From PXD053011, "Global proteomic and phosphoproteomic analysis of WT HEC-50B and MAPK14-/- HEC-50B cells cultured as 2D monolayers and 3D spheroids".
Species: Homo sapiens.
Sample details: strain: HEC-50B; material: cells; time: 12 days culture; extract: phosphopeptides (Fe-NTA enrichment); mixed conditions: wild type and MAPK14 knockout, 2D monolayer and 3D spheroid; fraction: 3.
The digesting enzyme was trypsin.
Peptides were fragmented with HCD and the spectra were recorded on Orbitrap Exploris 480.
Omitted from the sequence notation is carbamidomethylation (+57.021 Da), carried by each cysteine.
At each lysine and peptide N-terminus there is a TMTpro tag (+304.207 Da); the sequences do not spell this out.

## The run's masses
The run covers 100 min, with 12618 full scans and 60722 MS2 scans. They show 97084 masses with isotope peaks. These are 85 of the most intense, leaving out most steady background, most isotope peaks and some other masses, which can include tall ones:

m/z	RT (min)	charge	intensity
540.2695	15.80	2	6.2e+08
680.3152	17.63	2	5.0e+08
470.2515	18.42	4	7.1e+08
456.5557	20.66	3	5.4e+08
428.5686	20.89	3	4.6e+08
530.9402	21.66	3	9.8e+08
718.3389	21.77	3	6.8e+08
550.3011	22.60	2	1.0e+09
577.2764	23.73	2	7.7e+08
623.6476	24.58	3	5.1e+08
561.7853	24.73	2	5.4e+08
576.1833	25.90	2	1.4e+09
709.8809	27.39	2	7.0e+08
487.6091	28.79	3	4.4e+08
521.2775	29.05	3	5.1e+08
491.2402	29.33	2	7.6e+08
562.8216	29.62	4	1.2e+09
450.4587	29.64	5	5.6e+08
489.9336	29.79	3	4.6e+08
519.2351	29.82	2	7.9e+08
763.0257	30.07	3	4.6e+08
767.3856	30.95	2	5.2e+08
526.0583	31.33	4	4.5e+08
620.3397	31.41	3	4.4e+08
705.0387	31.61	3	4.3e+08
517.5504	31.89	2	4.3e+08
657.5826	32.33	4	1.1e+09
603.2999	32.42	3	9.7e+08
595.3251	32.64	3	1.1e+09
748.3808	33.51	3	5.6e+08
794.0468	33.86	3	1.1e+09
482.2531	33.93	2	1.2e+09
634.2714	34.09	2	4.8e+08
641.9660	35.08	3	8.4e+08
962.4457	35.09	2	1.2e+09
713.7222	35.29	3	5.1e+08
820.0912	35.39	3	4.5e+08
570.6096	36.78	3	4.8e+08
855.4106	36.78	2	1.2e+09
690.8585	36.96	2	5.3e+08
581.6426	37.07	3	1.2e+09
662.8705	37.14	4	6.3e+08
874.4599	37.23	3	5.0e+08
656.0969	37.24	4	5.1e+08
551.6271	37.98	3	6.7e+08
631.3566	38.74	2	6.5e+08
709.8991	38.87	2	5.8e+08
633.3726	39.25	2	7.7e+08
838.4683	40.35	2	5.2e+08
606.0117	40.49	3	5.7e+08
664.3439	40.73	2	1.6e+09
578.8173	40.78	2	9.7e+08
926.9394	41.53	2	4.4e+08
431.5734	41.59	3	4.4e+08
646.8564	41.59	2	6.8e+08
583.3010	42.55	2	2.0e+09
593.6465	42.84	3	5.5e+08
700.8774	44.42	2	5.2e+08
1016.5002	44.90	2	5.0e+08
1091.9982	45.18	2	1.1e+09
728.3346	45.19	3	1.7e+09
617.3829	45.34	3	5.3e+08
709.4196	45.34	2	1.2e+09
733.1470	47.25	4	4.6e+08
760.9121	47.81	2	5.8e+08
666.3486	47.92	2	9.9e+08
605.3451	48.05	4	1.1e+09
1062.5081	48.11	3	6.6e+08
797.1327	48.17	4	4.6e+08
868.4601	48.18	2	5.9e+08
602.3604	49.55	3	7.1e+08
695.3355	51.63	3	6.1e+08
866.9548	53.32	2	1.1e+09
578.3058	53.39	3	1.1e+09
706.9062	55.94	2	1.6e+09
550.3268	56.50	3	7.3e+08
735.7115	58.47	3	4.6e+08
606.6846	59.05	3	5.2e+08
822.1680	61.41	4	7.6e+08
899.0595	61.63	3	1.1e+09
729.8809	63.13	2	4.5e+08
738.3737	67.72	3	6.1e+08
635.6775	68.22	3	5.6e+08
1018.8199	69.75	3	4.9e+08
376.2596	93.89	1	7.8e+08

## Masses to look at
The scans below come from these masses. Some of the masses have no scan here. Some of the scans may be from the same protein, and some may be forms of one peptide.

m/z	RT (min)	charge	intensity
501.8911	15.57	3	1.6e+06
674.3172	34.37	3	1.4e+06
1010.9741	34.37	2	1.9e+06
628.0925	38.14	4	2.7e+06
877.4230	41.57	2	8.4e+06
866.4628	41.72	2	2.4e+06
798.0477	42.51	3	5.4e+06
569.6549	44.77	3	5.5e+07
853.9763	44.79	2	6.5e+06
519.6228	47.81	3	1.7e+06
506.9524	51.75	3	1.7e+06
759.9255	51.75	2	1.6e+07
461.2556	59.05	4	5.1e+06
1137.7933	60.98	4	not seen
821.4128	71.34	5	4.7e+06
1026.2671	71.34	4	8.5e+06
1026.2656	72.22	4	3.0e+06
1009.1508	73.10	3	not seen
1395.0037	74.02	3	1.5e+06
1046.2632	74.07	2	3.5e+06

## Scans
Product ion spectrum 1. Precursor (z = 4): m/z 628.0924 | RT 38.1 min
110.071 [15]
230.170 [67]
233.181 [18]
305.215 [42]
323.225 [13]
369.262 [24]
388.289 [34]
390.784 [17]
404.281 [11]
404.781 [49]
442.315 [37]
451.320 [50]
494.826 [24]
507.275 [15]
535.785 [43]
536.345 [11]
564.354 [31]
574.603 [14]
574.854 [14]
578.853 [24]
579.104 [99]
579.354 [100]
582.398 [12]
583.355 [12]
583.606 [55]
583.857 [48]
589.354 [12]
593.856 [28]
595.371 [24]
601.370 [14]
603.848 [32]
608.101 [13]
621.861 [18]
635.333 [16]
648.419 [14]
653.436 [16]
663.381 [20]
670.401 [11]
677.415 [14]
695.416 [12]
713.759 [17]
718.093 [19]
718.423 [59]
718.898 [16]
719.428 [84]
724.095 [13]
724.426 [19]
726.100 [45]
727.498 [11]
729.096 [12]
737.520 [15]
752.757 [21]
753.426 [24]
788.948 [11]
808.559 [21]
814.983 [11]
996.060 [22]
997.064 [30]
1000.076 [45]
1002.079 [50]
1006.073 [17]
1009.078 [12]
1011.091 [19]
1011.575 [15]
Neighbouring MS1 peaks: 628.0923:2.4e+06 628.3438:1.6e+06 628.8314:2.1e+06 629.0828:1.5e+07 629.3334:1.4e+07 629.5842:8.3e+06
Assignment: KAPT(ph)T(ph)DEDKK [very high, 99%]
Source protein: Eukaryotic translation initiation factor 3 subunit C-like protein (EIF3CL, B5ME19) (or a close relative)
Interpreted peaks:
y1 451.320
b2++ 404.781
intact tag 305.215
y2++ 442.315
y4++ 564.354
b1++ 369.262
b4-H3PO4++ 494.826
b2 808.559
y6-H3PO4++ 663.381
y5++ 621.861
b1 737.520

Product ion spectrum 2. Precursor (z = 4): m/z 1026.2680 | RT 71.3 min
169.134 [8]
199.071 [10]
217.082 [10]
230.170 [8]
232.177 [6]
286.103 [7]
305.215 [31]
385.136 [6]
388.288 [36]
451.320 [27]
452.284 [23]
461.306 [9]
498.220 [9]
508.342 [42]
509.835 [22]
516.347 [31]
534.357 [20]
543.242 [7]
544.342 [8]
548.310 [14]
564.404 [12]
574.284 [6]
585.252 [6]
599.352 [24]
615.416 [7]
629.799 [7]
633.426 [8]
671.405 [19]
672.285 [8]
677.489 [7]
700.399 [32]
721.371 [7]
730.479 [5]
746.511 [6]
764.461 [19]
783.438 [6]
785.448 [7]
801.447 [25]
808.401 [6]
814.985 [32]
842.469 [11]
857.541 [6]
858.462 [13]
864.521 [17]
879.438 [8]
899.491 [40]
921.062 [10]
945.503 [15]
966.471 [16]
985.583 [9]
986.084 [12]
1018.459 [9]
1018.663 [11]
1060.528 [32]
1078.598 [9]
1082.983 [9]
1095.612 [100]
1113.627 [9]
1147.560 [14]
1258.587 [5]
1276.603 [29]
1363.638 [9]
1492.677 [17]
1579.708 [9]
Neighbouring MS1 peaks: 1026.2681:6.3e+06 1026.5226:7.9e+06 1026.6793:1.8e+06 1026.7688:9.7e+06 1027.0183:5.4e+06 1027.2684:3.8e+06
Assignment: FFTTGSDSESESSLS(ph)GEELVTKPVGGNYGK [low, 50%]; or FFTTGSDSESESS(ph)LSGEELVTKPVGGNYGK [low, 40%]; or FFTTGSDSESES(ph)SLSGEELVTKPVGGNYGK [very low, 10%]
The site of the modification is ambiguous.
Source protein: Eukaryotic translation initiation factor 3 subunit C-like protein (EIF3CL, B5ME19) (or a close relative)
Interpreted peaks for the first candidate:
y8 1095.612
y2 508.342
y6 899.491
y10++ 814.985
b7 1060.528
b3 700.399
intact tag 305.215
internal-TK-H2O 516.347
b9 1276.603
y1 451.320
b4 801.447
b2 599.352
b1 452.284
internal-TK 534.357
y9++ 764.461
y3 671.405
y11++ 864.521
b11 1492.677
b6 945.503
y8++ 548.310
b8 1147.560
b5 858.462
y13++ 13C 986.084
y5 842.469
internal-SE 217.082
internal-SE-H2O 199.071
y12++ 921.062
b12 1579.708
b10 1363.638
y13++ 985.583
internal-VTK 633.426
y4 785.448
internal-VTK-H2O 615.416
internal-LVTK 746.511
b4-H2O 783.438
internal-VTKP 730.479
b9-H2O 1258.587

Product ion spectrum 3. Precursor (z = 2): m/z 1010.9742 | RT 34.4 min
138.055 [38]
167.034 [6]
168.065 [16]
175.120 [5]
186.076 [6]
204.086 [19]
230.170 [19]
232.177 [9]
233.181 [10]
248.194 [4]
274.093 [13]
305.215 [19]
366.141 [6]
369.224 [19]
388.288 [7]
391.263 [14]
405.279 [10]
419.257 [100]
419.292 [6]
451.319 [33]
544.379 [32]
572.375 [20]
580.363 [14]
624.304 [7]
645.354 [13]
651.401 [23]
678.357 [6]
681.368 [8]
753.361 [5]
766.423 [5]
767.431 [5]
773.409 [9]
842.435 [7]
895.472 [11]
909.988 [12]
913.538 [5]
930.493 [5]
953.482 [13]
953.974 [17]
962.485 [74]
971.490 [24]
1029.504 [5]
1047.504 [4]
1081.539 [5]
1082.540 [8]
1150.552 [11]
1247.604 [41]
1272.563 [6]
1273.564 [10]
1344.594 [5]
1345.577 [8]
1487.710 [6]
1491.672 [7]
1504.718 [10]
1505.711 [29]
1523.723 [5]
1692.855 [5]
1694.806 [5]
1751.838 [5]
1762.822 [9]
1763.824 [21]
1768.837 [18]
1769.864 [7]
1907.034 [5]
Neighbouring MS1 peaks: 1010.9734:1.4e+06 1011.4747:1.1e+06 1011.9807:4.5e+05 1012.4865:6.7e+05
Assignment: NPEQS(ph)ADEDAEK [very high, 99%]
Source protein: Eukaryotic translation initiation factor 3 subunit C-like protein (EIF3CL, B5ME19) (or a close relative)
Interpreted peaks:
b1 419.257
y1 451.319
y3 651.401
intact tag 305.215
a1 391.263
y2 580.363
b3 645.354
y5 895.472
y8-H3PO4 1150.552
y11-H3PO4 1504.718
b4 773.409
b5-H3PO4 842.435
b9-H3PO4 1272.563
y7 1081.539
y4 766.423

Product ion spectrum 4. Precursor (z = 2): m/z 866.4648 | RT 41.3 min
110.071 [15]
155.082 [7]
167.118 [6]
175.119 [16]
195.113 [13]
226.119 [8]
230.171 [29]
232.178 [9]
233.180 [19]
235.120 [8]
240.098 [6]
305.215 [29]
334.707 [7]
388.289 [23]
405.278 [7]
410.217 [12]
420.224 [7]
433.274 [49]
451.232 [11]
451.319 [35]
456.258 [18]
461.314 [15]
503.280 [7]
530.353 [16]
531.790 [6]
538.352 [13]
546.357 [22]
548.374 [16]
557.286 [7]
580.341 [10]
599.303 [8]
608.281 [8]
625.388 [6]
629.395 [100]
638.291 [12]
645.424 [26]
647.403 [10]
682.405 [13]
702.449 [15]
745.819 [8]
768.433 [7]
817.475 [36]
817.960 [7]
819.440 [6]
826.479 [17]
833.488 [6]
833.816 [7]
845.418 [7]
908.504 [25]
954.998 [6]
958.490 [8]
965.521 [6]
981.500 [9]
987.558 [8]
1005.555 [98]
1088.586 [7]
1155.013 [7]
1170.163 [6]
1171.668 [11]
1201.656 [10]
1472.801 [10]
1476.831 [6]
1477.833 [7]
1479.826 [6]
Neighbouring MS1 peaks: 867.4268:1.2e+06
Assignment: QLT(ph)PPEGSSK [very high, 99%]
Source protein: Eukaryotic translation initiation factor 3 subunit C-like protein (EIF3CL, B5ME19) (or a close relative)
Interpreted peaks:
b3-H3PO4 629.395
y7 1005.555
b1 433.274
precursor-H3PO4++ 817.475
y1 451.319
intact tag 305.215
y6 908.504
b2 546.357
internal-PP 195.113
y4 682.405
y2 538.352
y7++ 503.280
a1 405.278
y8-H3PO4 1088.586
internal-PP-CO 167.118
y3 625.388

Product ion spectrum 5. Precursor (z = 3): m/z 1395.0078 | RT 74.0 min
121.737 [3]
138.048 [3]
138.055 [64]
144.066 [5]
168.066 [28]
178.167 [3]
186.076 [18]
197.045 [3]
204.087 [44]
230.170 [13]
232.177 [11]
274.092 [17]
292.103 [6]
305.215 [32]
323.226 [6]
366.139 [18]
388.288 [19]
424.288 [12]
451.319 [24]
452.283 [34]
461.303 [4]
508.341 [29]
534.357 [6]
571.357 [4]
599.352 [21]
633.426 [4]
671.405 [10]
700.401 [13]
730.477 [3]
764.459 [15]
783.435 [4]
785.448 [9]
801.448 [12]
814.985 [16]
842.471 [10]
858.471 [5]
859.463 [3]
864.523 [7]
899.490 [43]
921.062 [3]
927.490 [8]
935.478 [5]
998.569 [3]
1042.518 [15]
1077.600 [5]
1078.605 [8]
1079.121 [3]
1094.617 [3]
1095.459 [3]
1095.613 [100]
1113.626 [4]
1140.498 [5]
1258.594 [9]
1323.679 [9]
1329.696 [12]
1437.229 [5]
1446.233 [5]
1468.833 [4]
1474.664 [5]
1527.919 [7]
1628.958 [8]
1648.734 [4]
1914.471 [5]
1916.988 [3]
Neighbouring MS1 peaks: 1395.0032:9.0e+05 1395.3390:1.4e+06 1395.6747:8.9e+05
Assignment: FFTTGS(ph)DSESESSLS(ph)GEELVTKPVGGNYGK with an M+1 precursor [moderate, 65%]; or FFTTGS(ph)DSESESS(ph)LSGEELVTKPVGGNYGK with an M+1 precursor [very low, 15%]; or FFTTGS(ph)DSESES(ph)SLSGEELVTKPVGGNYGK with an M+1 precursor [very low, 15%]
The site of the modification is ambiguous.
Source protein: Eukaryotic translation initiation factor 3 subunit C-like protein (EIF3CL, B5ME19) (or a close relative)
Interpreted peaks for the first candidate:
y8 1095.613
y6 899.490
b1 452.283
intact tag 305.215
y2 508.341
y1 451.319
b2 599.352
y10++ 814.985
b7-H3PO4 1042.518
y9++ 764.459
b3 700.401
b4 801.448
a1 424.288
y3 671.405
y5 842.471
y4 785.448
b9-H3PO4 1258.594
y15++ 1078.605
b6-H3PO4 927.490
y10 1628.958
y11++ 864.523
y9 1527.919
internal-TK 534.357
b5 858.471
b11-H3PO4 1474.664
b7 1140.498
internal-VTK 633.426
a2 571.357
b4-H2O 783.435
b13-H3PO4 1648.734
y12++ 921.062
y7 998.569
internal-VTKP 730.477

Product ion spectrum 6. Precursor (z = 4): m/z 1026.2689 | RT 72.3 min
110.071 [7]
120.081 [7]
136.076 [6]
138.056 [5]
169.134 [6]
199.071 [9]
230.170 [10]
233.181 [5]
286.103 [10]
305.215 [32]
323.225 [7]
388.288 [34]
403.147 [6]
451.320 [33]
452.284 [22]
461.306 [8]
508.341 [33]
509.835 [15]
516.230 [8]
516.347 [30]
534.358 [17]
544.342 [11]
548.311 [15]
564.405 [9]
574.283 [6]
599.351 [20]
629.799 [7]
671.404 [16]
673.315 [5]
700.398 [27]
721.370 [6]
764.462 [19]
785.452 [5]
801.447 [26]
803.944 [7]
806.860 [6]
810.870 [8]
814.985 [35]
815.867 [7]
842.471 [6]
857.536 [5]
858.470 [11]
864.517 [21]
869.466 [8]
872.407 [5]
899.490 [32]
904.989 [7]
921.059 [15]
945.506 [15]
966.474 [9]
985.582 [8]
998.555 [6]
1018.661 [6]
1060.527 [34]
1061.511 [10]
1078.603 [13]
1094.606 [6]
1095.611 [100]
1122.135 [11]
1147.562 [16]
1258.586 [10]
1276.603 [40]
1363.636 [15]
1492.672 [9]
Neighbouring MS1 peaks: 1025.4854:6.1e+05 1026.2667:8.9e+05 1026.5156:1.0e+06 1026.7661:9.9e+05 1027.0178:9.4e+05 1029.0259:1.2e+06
Assignment: FFTTGSDSESESS(ph)LSGEELVTKPVGGNYGK [low, 45%]; or FFTTGSDSESES(ph)SLSGEELVTKPVGGNYGK [low, 40%]; or FFTTGSDSESESSLS(ph)GEELVTKPVGGNYGK [very low, 10%]
The site of the modification is ambiguous.
Source protein: Eukaryotic translation initiation factor 3 subunit C-like protein (EIF3CL, B5ME19) (or a close relative)
Interpreted peaks for the first candidate:
y8 1095.611
b9 1276.603
y10++ 814.985
b7 1060.527
y2 508.341
y1 451.320
intact tag 305.215
y6 899.490
internal-TK-H2O 516.347
b3 700.398
b4 801.447
b1 452.284
y11++ 864.517
b2 599.351
y9++ 764.462
internal-TK 534.358
y3 671.404
b8 1147.562
b10 1363.636
y12++ 921.059
b6 945.506
y8++ 548.311
y16++ 1122.135
b5 858.470
b9-H2O 1258.586
b11 1492.672
y13++ 985.582
immonium F 120.081
y7 998.555
immonium Y 136.076
y5 842.471
internal-SGEE 403.147
y4 785.452

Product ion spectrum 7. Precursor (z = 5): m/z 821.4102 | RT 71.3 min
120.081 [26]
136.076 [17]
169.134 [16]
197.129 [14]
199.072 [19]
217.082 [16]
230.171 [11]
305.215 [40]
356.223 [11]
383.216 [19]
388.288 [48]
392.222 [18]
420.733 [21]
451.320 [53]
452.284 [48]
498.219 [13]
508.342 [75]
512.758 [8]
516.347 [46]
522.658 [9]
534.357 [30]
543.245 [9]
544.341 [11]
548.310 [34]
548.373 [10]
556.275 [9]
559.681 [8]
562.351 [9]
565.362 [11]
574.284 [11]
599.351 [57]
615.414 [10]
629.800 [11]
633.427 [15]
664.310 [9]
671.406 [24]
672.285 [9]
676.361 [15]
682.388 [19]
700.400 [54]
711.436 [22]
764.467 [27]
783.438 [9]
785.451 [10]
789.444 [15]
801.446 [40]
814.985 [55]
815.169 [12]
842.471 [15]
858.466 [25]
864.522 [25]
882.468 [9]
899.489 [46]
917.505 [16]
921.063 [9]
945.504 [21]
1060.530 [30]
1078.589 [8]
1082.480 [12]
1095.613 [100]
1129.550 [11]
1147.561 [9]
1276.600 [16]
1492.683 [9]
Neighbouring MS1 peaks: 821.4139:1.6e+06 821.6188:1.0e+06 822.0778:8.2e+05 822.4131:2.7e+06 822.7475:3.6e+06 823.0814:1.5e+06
Assignment: FFTTGSDSESESSLS(ph)GEELVTKPVGGNYGK with an M+1 precursor [very low, 35%]; or FFTTGSDSESESS(ph)LSGEELVTKPVGGNYGK with an M+1 precursor [very low, 30%]; or FFTTGSDSESES(ph)SLSGEELVTKPVGGNYGK with an M+1 precursor [very low, 25%]; or FFTTGSDSES(ph)ESSLSGEELVTKPVGGNYGK with an M+1 precursor [very low, 5%]
The site of the modification is ambiguous.
Source protein: Eukaryotic translation initiation factor 3 subunit C-like protein (EIF3CL, B5ME19) (or a close relative)
Interpreted peaks for the first candidate:
y8 1095.613
y2 508.342
b2 599.351
y10++ 814.985
b3 700.400
y1 451.320
b1 452.284
internal-TK-H2O 516.347
y6 899.489
intact tag 305.215
b4 801.446
y8++ 548.310
internal-TK 534.357
b7 1060.530
y9++ 764.467
immonium F 120.081
b5 858.466
y11++ 864.522
y3 671.406
b6 945.504
internal-SE-H2O 199.072
b3-H2O 682.388
immonium Y 136.076
internal-PV-CO 169.134
a6 917.505
internal-SE 217.082
b9 1276.600
y5 842.471
internal-VTK 633.427
internal-PV 197.129
b8-H2O 1129.550
internal-VTK-H2O 615.414
y4 785.451
b4-H2O 783.438
y12++ 921.063
b8 1147.561
b11 1492.683
y6-NH3 882.468
y8-NH3 1078.589

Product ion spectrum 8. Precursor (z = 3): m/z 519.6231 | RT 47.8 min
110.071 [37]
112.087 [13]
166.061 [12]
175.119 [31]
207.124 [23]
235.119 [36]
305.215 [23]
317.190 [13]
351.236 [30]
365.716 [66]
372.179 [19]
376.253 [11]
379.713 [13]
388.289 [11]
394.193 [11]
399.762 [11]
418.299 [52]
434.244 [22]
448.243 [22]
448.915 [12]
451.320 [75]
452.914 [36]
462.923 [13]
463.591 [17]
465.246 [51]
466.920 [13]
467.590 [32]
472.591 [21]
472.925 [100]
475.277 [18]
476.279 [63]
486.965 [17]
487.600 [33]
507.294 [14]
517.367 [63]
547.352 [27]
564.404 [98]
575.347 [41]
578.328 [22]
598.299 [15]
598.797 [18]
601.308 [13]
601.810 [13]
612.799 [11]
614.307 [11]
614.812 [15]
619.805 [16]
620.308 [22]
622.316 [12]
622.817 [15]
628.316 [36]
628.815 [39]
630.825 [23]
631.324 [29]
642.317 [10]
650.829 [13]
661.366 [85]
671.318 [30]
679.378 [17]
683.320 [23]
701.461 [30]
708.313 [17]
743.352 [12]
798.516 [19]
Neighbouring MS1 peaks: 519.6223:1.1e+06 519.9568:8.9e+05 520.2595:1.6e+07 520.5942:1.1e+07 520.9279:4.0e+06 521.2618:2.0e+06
Assignment: CLT(ph)PHLK [very high, 99%]
Source protein: Protein CIP2A (CIP2A, Q8TCG1)
Interpreted peaks:
y2 564.404
b3-H3PO4 661.366
y1 451.320
b1 465.246
immonium H 110.071
y3 701.461
y3++ 351.236
intact tag 305.215
b5-H3PO4++ 448.243
b2 578.328
y4 798.516
precursor-H3PO4+++ 486.965
y4++ 399.762

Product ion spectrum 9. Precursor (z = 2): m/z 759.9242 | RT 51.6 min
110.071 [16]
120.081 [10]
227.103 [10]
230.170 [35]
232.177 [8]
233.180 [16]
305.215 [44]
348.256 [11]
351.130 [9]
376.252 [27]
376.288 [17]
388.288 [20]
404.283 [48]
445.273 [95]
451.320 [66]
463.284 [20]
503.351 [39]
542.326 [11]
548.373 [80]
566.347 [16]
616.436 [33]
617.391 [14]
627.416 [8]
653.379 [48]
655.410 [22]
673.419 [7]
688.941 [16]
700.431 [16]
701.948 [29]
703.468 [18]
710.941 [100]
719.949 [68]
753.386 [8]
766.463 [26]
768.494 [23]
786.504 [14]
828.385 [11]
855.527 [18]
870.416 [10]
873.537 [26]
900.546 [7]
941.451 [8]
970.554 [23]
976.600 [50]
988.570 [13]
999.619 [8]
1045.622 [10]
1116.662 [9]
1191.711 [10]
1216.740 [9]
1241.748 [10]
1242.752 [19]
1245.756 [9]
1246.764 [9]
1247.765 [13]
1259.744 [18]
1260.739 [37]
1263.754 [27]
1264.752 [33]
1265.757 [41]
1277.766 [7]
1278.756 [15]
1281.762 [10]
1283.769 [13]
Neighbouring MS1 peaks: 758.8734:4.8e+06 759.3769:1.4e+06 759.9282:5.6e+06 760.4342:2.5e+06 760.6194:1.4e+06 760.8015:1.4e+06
Assignment: AS(ph)PLLSDK [very high, 99%]
Source protein: Dedicator of cytokinesis protein 4 (DOCK4, Q8N1I0)
Interpreted peaks:
precursor-H3PO4++ 710.941
b2-H3PO4 445.273
y1 451.320
y6 976.600
y3 653.379
intact tag 305.215
b1 376.252
y4 766.463
b5-H3PO4 768.494
b7-H3PO4 970.554
b4-H3PO4 655.410
b6-H3PO4 855.527
y2 566.347
a1 348.256
b3-H3PO4 542.326
y7-H3PO4 1045.622
b4 753.386

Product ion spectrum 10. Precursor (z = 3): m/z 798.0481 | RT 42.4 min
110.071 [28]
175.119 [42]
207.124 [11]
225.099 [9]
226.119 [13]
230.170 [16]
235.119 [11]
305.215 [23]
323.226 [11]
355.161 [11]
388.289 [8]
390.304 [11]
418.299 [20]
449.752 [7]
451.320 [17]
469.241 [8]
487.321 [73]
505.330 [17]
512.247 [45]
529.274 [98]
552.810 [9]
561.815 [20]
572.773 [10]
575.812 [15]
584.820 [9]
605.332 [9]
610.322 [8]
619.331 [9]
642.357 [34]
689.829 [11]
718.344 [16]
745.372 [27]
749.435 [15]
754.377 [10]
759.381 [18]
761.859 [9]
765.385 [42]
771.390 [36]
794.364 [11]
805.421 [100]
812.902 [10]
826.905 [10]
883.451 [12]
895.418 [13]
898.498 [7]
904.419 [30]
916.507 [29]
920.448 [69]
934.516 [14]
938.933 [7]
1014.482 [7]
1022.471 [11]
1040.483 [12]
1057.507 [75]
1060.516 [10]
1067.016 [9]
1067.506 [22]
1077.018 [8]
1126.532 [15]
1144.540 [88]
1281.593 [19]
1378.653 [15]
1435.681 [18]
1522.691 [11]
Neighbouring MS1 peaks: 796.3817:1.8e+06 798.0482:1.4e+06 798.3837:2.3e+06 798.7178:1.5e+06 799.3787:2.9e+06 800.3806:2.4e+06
Assignment: LSPS(ph)TSGPHSHDYLPQER [low, 40%]; or LS(ph)PSTSGPHSHDYLPQER [low, 40%]; or LSPST(ph)SGPHSHDYLPQER [very low, 15%]
The site of the modification is ambiguous.
Source protein: Helicase MOV-10 (MOV10, Q9HCE1)
Interpreted peaks for the first candidate:
y6 805.421
y4 529.274
y9 1144.540
y8 1057.507
b2-H2O 487.321
y7 920.448
y4-NH3 512.247
precursor-H3PO4+++ 765.385
y1 175.119
y5 642.357
b7-H3PO4 916.507
immonium H 110.071
b12-H3PO4++ 745.372
intact tag 305.215
b1 418.299
y10 1281.593
y12 1435.681
b2 505.330
y12++ 718.344
y9-H2O 1126.532
y11 1378.653
b9-H3PO4++ 575.812
y16-H3PO4++ 895.418
internal-PQ 226.119
b14-H3PO4++ 883.451
y8-NH3 1040.483
internal-PQE 355.161
a1 390.304
internal-PH 235.119
b12++ 794.364
internal-PH-CO 207.124
y11++ 689.829
y9++ 572.773
b13-H3PO4++ 826.905
b17-H3PO4++ 1060.516
b10-H3PO4++ 619.331
y13++ 761.859
internal-HS 225.099
b7 1014.482
y17-H3PO4++ 938.933

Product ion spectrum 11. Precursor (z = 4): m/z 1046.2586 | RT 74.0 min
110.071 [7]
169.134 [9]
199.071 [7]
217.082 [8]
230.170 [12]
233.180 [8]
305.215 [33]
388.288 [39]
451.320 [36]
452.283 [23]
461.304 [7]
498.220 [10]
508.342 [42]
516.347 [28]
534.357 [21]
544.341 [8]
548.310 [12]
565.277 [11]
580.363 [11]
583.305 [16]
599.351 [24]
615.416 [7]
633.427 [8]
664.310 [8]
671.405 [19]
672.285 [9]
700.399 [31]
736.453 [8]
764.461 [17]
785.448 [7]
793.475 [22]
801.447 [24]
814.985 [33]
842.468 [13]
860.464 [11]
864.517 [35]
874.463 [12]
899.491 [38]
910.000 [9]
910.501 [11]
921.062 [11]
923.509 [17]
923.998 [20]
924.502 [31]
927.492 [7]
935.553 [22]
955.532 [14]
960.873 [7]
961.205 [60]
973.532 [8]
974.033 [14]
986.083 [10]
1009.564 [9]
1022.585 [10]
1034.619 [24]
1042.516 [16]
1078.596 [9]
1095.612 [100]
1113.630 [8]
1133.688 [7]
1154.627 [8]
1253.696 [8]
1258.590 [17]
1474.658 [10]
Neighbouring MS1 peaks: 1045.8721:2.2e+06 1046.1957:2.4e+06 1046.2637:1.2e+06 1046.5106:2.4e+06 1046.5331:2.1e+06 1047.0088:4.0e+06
Assignment: FFTTGS(ph)DSESESS(ph)LSGEELVTKPVGGNYGK [very low, 25%]; or FFTTGS(ph)DSESESSLS(ph)GEELVTKPVGGNYGK [very low, 25%]; or FFTTGS(ph)DSESES(ph)SLSGEELVTKPVGGNYGK [very low, 20%]; or FFTTGS(ph)DSES(ph)ESSLSGEELVTKPVGGNYGK [very low, 10%]
The site of the modification is ambiguous.
Source protein: Eukaryotic translation initiation factor 3 subunit C-like protein (EIF3CL, B5ME19) (or a close relative), if the peptide is right
Interpreted peaks for the first candidate:
y8 1095.612
y2 508.342
y6 899.491
y1 451.320
y11++ 864.517
intact tag 305.215
y10++ 814.985
b3 700.399
internal-TK-H2O 516.347
b4 801.447
b2 599.351
b1 452.283
internal-TK 534.357
y3 671.405
b9-H3PO4 1258.590
y9++ 764.461
b7-H3PO4 1042.516
y5 842.468
y8++ 548.310
y12++ 921.062
b11-H3PO4 1474.658
internal-SE 217.082
internal-VTK 633.427
internal-VTK-H2O 615.416
b6-H3PO4 927.492
y4 785.448
internal-SE-H2O 199.071

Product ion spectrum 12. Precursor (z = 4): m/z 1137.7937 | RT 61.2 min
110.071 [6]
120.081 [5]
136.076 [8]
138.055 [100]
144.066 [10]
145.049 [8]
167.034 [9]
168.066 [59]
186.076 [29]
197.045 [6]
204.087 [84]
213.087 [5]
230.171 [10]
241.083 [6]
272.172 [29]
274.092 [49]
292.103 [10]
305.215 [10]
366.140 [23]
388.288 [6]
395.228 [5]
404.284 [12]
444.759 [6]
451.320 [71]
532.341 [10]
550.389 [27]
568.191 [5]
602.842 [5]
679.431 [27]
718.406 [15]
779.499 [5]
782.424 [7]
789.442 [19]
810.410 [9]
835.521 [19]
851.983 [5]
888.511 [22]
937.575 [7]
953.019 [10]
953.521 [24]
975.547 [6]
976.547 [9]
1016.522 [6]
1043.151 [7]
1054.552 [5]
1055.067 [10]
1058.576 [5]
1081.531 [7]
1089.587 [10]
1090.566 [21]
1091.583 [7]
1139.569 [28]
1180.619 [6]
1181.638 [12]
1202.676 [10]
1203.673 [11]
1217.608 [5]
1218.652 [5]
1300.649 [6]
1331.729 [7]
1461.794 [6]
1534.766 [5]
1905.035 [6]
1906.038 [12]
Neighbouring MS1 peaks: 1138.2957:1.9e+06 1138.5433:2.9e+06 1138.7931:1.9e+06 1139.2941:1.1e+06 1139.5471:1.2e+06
Assignment: unknown

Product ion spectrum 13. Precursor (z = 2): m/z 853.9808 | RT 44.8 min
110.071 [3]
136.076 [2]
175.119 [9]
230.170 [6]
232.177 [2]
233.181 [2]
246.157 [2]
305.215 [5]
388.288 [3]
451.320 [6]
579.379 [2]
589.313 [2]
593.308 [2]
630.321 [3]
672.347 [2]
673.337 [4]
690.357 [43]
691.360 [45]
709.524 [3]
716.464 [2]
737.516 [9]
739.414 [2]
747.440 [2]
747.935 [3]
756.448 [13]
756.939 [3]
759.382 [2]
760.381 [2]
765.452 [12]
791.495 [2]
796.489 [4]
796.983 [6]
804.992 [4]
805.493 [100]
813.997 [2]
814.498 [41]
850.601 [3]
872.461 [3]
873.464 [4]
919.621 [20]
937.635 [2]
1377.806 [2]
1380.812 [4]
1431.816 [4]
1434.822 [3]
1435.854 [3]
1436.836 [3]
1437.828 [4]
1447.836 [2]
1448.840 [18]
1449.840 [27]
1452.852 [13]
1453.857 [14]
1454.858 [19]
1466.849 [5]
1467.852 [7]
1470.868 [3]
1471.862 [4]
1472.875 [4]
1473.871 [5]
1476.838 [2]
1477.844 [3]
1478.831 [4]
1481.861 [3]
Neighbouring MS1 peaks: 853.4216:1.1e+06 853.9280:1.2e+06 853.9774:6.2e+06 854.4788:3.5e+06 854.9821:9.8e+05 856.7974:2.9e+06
Assignment: KIS(ph)PPSYAR [very high, 99%]
Source protein: CLK4-associating serine/arginine rich protein (CLASRP, Q8N2M8)
Interpreted peaks:
y6 690.357
b3-H3PO4 919.621
b1 737.516
y1 175.119
intact tag 305.215
precursor-H3PO4++ 804.992
y6-NH3 673.337
y8-H3PO4 872.461
a1 709.524
b2 850.601
y6-H2O 672.347
y7-H3PO4 759.382
immonium Y 136.076
y5 593.308
y2 246.157

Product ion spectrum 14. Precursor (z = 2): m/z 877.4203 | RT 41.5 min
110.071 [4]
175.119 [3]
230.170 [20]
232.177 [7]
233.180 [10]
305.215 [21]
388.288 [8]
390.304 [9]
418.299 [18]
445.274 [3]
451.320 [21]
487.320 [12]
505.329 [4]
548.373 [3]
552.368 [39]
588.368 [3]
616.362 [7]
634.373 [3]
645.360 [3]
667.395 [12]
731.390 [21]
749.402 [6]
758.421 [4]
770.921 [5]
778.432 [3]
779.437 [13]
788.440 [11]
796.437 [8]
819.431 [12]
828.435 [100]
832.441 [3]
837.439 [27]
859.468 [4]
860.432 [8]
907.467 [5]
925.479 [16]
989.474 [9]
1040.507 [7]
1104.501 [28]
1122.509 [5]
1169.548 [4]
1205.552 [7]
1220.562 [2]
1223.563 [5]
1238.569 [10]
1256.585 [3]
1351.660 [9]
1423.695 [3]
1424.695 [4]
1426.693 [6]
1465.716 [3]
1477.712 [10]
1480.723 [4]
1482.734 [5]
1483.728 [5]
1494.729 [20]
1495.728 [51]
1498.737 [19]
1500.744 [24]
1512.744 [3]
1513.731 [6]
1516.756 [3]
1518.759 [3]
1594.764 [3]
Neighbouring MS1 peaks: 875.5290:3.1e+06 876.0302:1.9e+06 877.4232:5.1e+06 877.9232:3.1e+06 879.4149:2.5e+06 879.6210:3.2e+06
Assignment: LS(ph)EDEEDTK [very high, 99%]
Source protein: Eukaryotic translation initiation factor 3 subunit C-like protein (EIF3CL, B5ME19) (or a close relative)
Interpreted peaks:
precursor-H3PO4++ 828.435
y2 552.368
b7-H3PO4 1104.501
intact tag 305.215
y1 451.320
b4-H3PO4 731.390
b1 418.299
y5 925.479
y3 667.395
b2-H3PO4 487.320
y8-H3PO4 1238.569
a1 390.304
b6-H3PO4 989.474
b5-H3PO4 860.432
y4 796.437
y6 1040.507
b3-H3PO4 616.362
b8-H3PO4 1205.552
y5-H2O 907.467
y7 1169.548
y4-H2O 778.432

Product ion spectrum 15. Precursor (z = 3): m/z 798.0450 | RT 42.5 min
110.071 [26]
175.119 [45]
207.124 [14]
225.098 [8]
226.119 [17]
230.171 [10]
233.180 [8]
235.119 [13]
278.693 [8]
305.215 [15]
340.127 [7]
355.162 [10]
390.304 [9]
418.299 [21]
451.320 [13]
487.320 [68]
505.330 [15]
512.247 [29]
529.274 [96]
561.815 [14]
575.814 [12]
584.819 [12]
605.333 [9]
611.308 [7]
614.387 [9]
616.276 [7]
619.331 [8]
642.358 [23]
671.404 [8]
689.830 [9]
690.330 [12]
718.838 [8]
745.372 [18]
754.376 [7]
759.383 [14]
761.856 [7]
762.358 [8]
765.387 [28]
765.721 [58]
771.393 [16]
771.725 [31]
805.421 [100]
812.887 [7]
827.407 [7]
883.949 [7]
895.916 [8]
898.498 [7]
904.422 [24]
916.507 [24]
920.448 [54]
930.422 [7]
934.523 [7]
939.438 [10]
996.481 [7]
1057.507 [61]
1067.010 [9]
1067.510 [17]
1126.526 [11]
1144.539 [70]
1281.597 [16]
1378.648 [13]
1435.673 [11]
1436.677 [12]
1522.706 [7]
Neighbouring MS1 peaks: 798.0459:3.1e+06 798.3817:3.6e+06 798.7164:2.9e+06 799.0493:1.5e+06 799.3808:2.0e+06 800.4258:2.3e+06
Assignment: LS(ph)PSTSGPHSHDYLPQER [moderate, 80%]; or LSPS(ph)TSGPHSHDYLPQER [very low, 15%]
The site of the modification is ambiguous.
Source protein: Helicase MOV-10 (MOV10, Q9HCE1)
Interpreted peaks for the first candidate:
y6 805.421
y4 529.274
y9 1144.539
b2-H3PO4 487.320
y8 1057.507
precursor-H3PO4+++ 13C 765.721
y7 920.448
y1 175.119
y4-NH3 512.247
precursor-H3PO4+++ 765.387
immonium H 110.071
b7-H3PO4 916.507
y16++ 904.422
y5 642.358
b1 418.299
b12-H3PO4++ 745.372
internal-PQ 226.119
y10 1281.597
intact tag 305.215
internal-PH-CO 207.124
internal-PH 235.119
y11 1378.648
y12 13C 1436.677
y11++ 13C 690.330
b9-H3PO4++ 575.814
y12 1435.673
y9-H2O 1126.526
internal-PQE 355.162
a1 390.304
y11++ 689.830
b10-H3PO4++ 619.331
b4-H3PO4 671.404
y13++ 13C 762.358
y16-NH3++ 895.916
internal-HS 225.098
y13 1522.706
b7-H2O 996.481
y13++ 761.856
internal-SHD 340.127

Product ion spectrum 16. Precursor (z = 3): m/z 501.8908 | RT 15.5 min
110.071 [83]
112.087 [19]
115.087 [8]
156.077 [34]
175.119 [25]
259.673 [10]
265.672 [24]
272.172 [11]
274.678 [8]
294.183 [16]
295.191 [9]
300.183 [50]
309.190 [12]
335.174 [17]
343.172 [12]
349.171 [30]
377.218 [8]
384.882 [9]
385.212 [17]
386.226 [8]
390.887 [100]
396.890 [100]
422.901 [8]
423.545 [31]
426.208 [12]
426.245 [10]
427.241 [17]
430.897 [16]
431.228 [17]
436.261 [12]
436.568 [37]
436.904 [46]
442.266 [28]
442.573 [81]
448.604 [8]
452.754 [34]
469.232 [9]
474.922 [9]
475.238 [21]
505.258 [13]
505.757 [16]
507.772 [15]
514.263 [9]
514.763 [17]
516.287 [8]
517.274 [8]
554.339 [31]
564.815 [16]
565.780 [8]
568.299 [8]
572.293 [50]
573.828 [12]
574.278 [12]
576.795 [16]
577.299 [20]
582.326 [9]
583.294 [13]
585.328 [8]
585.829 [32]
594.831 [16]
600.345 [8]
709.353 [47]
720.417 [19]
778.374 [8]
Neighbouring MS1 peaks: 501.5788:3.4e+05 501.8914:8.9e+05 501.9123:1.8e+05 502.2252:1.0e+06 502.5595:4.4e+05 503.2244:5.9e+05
Assignment: S(ph)RS(ph)PHYRH [very high, 98%]
Source protein: CLK4-associating serine/arginine rich protein (CLASRP, Q8N2M8)
Interpreted peaks:
immonium H 110.071
y5 709.353
y1 156.077
b3-H3PO4++ 349.171
b2-H3PO4++ 265.672
y3 475.238
immonium R-NH3 112.087
precursor-H3PO4+++ 469.232
y6-H3PO4 778.374

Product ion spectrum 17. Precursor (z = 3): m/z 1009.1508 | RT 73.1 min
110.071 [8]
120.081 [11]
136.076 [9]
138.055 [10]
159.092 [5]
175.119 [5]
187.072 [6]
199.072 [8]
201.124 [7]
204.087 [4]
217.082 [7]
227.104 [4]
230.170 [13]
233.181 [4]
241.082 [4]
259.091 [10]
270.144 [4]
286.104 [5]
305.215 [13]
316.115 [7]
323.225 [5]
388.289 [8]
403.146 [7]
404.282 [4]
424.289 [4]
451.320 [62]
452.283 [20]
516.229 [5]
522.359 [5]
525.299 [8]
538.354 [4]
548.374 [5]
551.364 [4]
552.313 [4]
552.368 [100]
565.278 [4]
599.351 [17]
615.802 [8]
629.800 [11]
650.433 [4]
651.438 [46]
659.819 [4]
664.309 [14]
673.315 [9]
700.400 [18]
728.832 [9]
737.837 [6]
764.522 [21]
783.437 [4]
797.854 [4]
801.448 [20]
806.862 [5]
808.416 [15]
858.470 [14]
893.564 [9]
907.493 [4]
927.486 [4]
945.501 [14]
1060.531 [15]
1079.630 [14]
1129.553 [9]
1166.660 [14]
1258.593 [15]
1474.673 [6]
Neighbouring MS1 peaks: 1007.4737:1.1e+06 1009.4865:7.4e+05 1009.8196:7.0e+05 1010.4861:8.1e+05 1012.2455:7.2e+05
Assignment: FFTTGSDS(ph)ESESSLSGEELVTK [very high, 98%]
Source protein: Eukaryotic translation initiation factor 3 subunit C-like protein (EIF3CL, B5ME19) (or a close relative)
Interpreted peaks:
y2 552.368
y1 451.320
y3 651.438
y4 764.522
b4 801.448
b1 452.283
b3 700.400
b2 599.351
b7 1060.531
b9-H3PO4 1258.593
b6 945.501
y8 1166.660
y7 1079.630
b5 858.470
intact tag 305.215
immonium F 120.081
internal-EE 259.091
b8-H3PO4 1129.553
y5 893.564
internal-ES-H2O 199.072
internal-ES 217.082
internal-SGEE 403.146
internal-SL 201.124
internal-GEE 316.115
internal-GE 187.072
b11-H3PO4 1474.673
internal-EE-H2O 241.082
b4-H2O 783.437
a1 424.289
b6-H2O 927.486

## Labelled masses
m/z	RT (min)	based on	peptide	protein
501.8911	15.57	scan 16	S(ph)RS(ph)PHYRH	CLASRP
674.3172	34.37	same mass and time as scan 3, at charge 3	NPEQS(ph)ADEDAEK	EIF3CL (or a close relative)
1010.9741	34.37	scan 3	NPEQS(ph)ADEDAEK	EIF3CL (or a close relative)
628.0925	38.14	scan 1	KAPT(ph)T(ph)DEDKK	EIF3CL (or a close relative)
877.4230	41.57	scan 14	LS(ph)EDEEDTK	EIF3CL (or a close relative)
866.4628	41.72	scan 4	QLT(ph)PPEGSSK	EIF3CL (or a close relative)
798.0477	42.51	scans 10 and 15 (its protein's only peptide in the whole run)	LS(ph)PSTSGPHSHDYLPQER (site uncertain)	MOV10 (rests on one peptide)
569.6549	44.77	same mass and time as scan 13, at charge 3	KIS(ph)PPSYAR	CLASRP
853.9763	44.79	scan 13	KIS(ph)PPSYAR	CLASRP
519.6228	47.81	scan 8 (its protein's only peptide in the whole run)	CLT(ph)PHLK	CIP2A (rests on one peptide)
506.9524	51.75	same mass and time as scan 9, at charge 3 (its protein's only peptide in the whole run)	AS(ph)PLLSDK	DOCK4 (rests on one peptide)
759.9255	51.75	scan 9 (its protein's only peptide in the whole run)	AS(ph)PLLSDK	DOCK4 (rests on one peptide)
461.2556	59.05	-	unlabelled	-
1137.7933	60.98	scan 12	unlabelled	-
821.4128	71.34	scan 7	FFTTGSDSESESSLS(ph)GEELVTKPVGGNYGK with an M+1 precursor (site uncertain)	EIF3CL (or a close relative)
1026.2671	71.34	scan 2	FFTTGSDSESESSLS(ph)GEELVTKPVGGNYGK (site uncertain)	EIF3CL (or a close relative)
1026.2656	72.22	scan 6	FFTTGSDSESESS(ph)LSGEELVTKPVGGNYGK (site uncertain)	EIF3CL (or a close relative)
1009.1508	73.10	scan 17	FFTTGSDS(ph)ESESSLSGEELVTK	EIF3CL (or a close relative)
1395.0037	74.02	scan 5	FFTTGS(ph)DSESESSLS(ph)GEELVTKPVGGNYGK with an M+1 precursor (site uncertain)	EIF3CL (or a close relative)
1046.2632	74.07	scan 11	FFTTGS(ph)DSESESS(ph)LSGEELVTKPVGGNYGK (only a guess)	EIF3CL (or a close relative), if the peptide is right

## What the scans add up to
- Scans 1, 2, 3, 4, 5, 6, 7, 14 and 17: 6 peptides of Eukaryotic translation initiation factor 3 subunit C-like protein (EIF3CL, B5ME19). These scans cover residues 4-33, 38-46, 162-173, 259-268 and 523-532 of its 914 residues. Each could also come from a close relative. Scan 11 may belong here too.
- Scans 13 and 16: 2 peptides of CLK4-associating serine/arginine rich protein (CLASRP, Q8N2M8). These scans cover residues 283-291 and 667-674 of its 674 residues.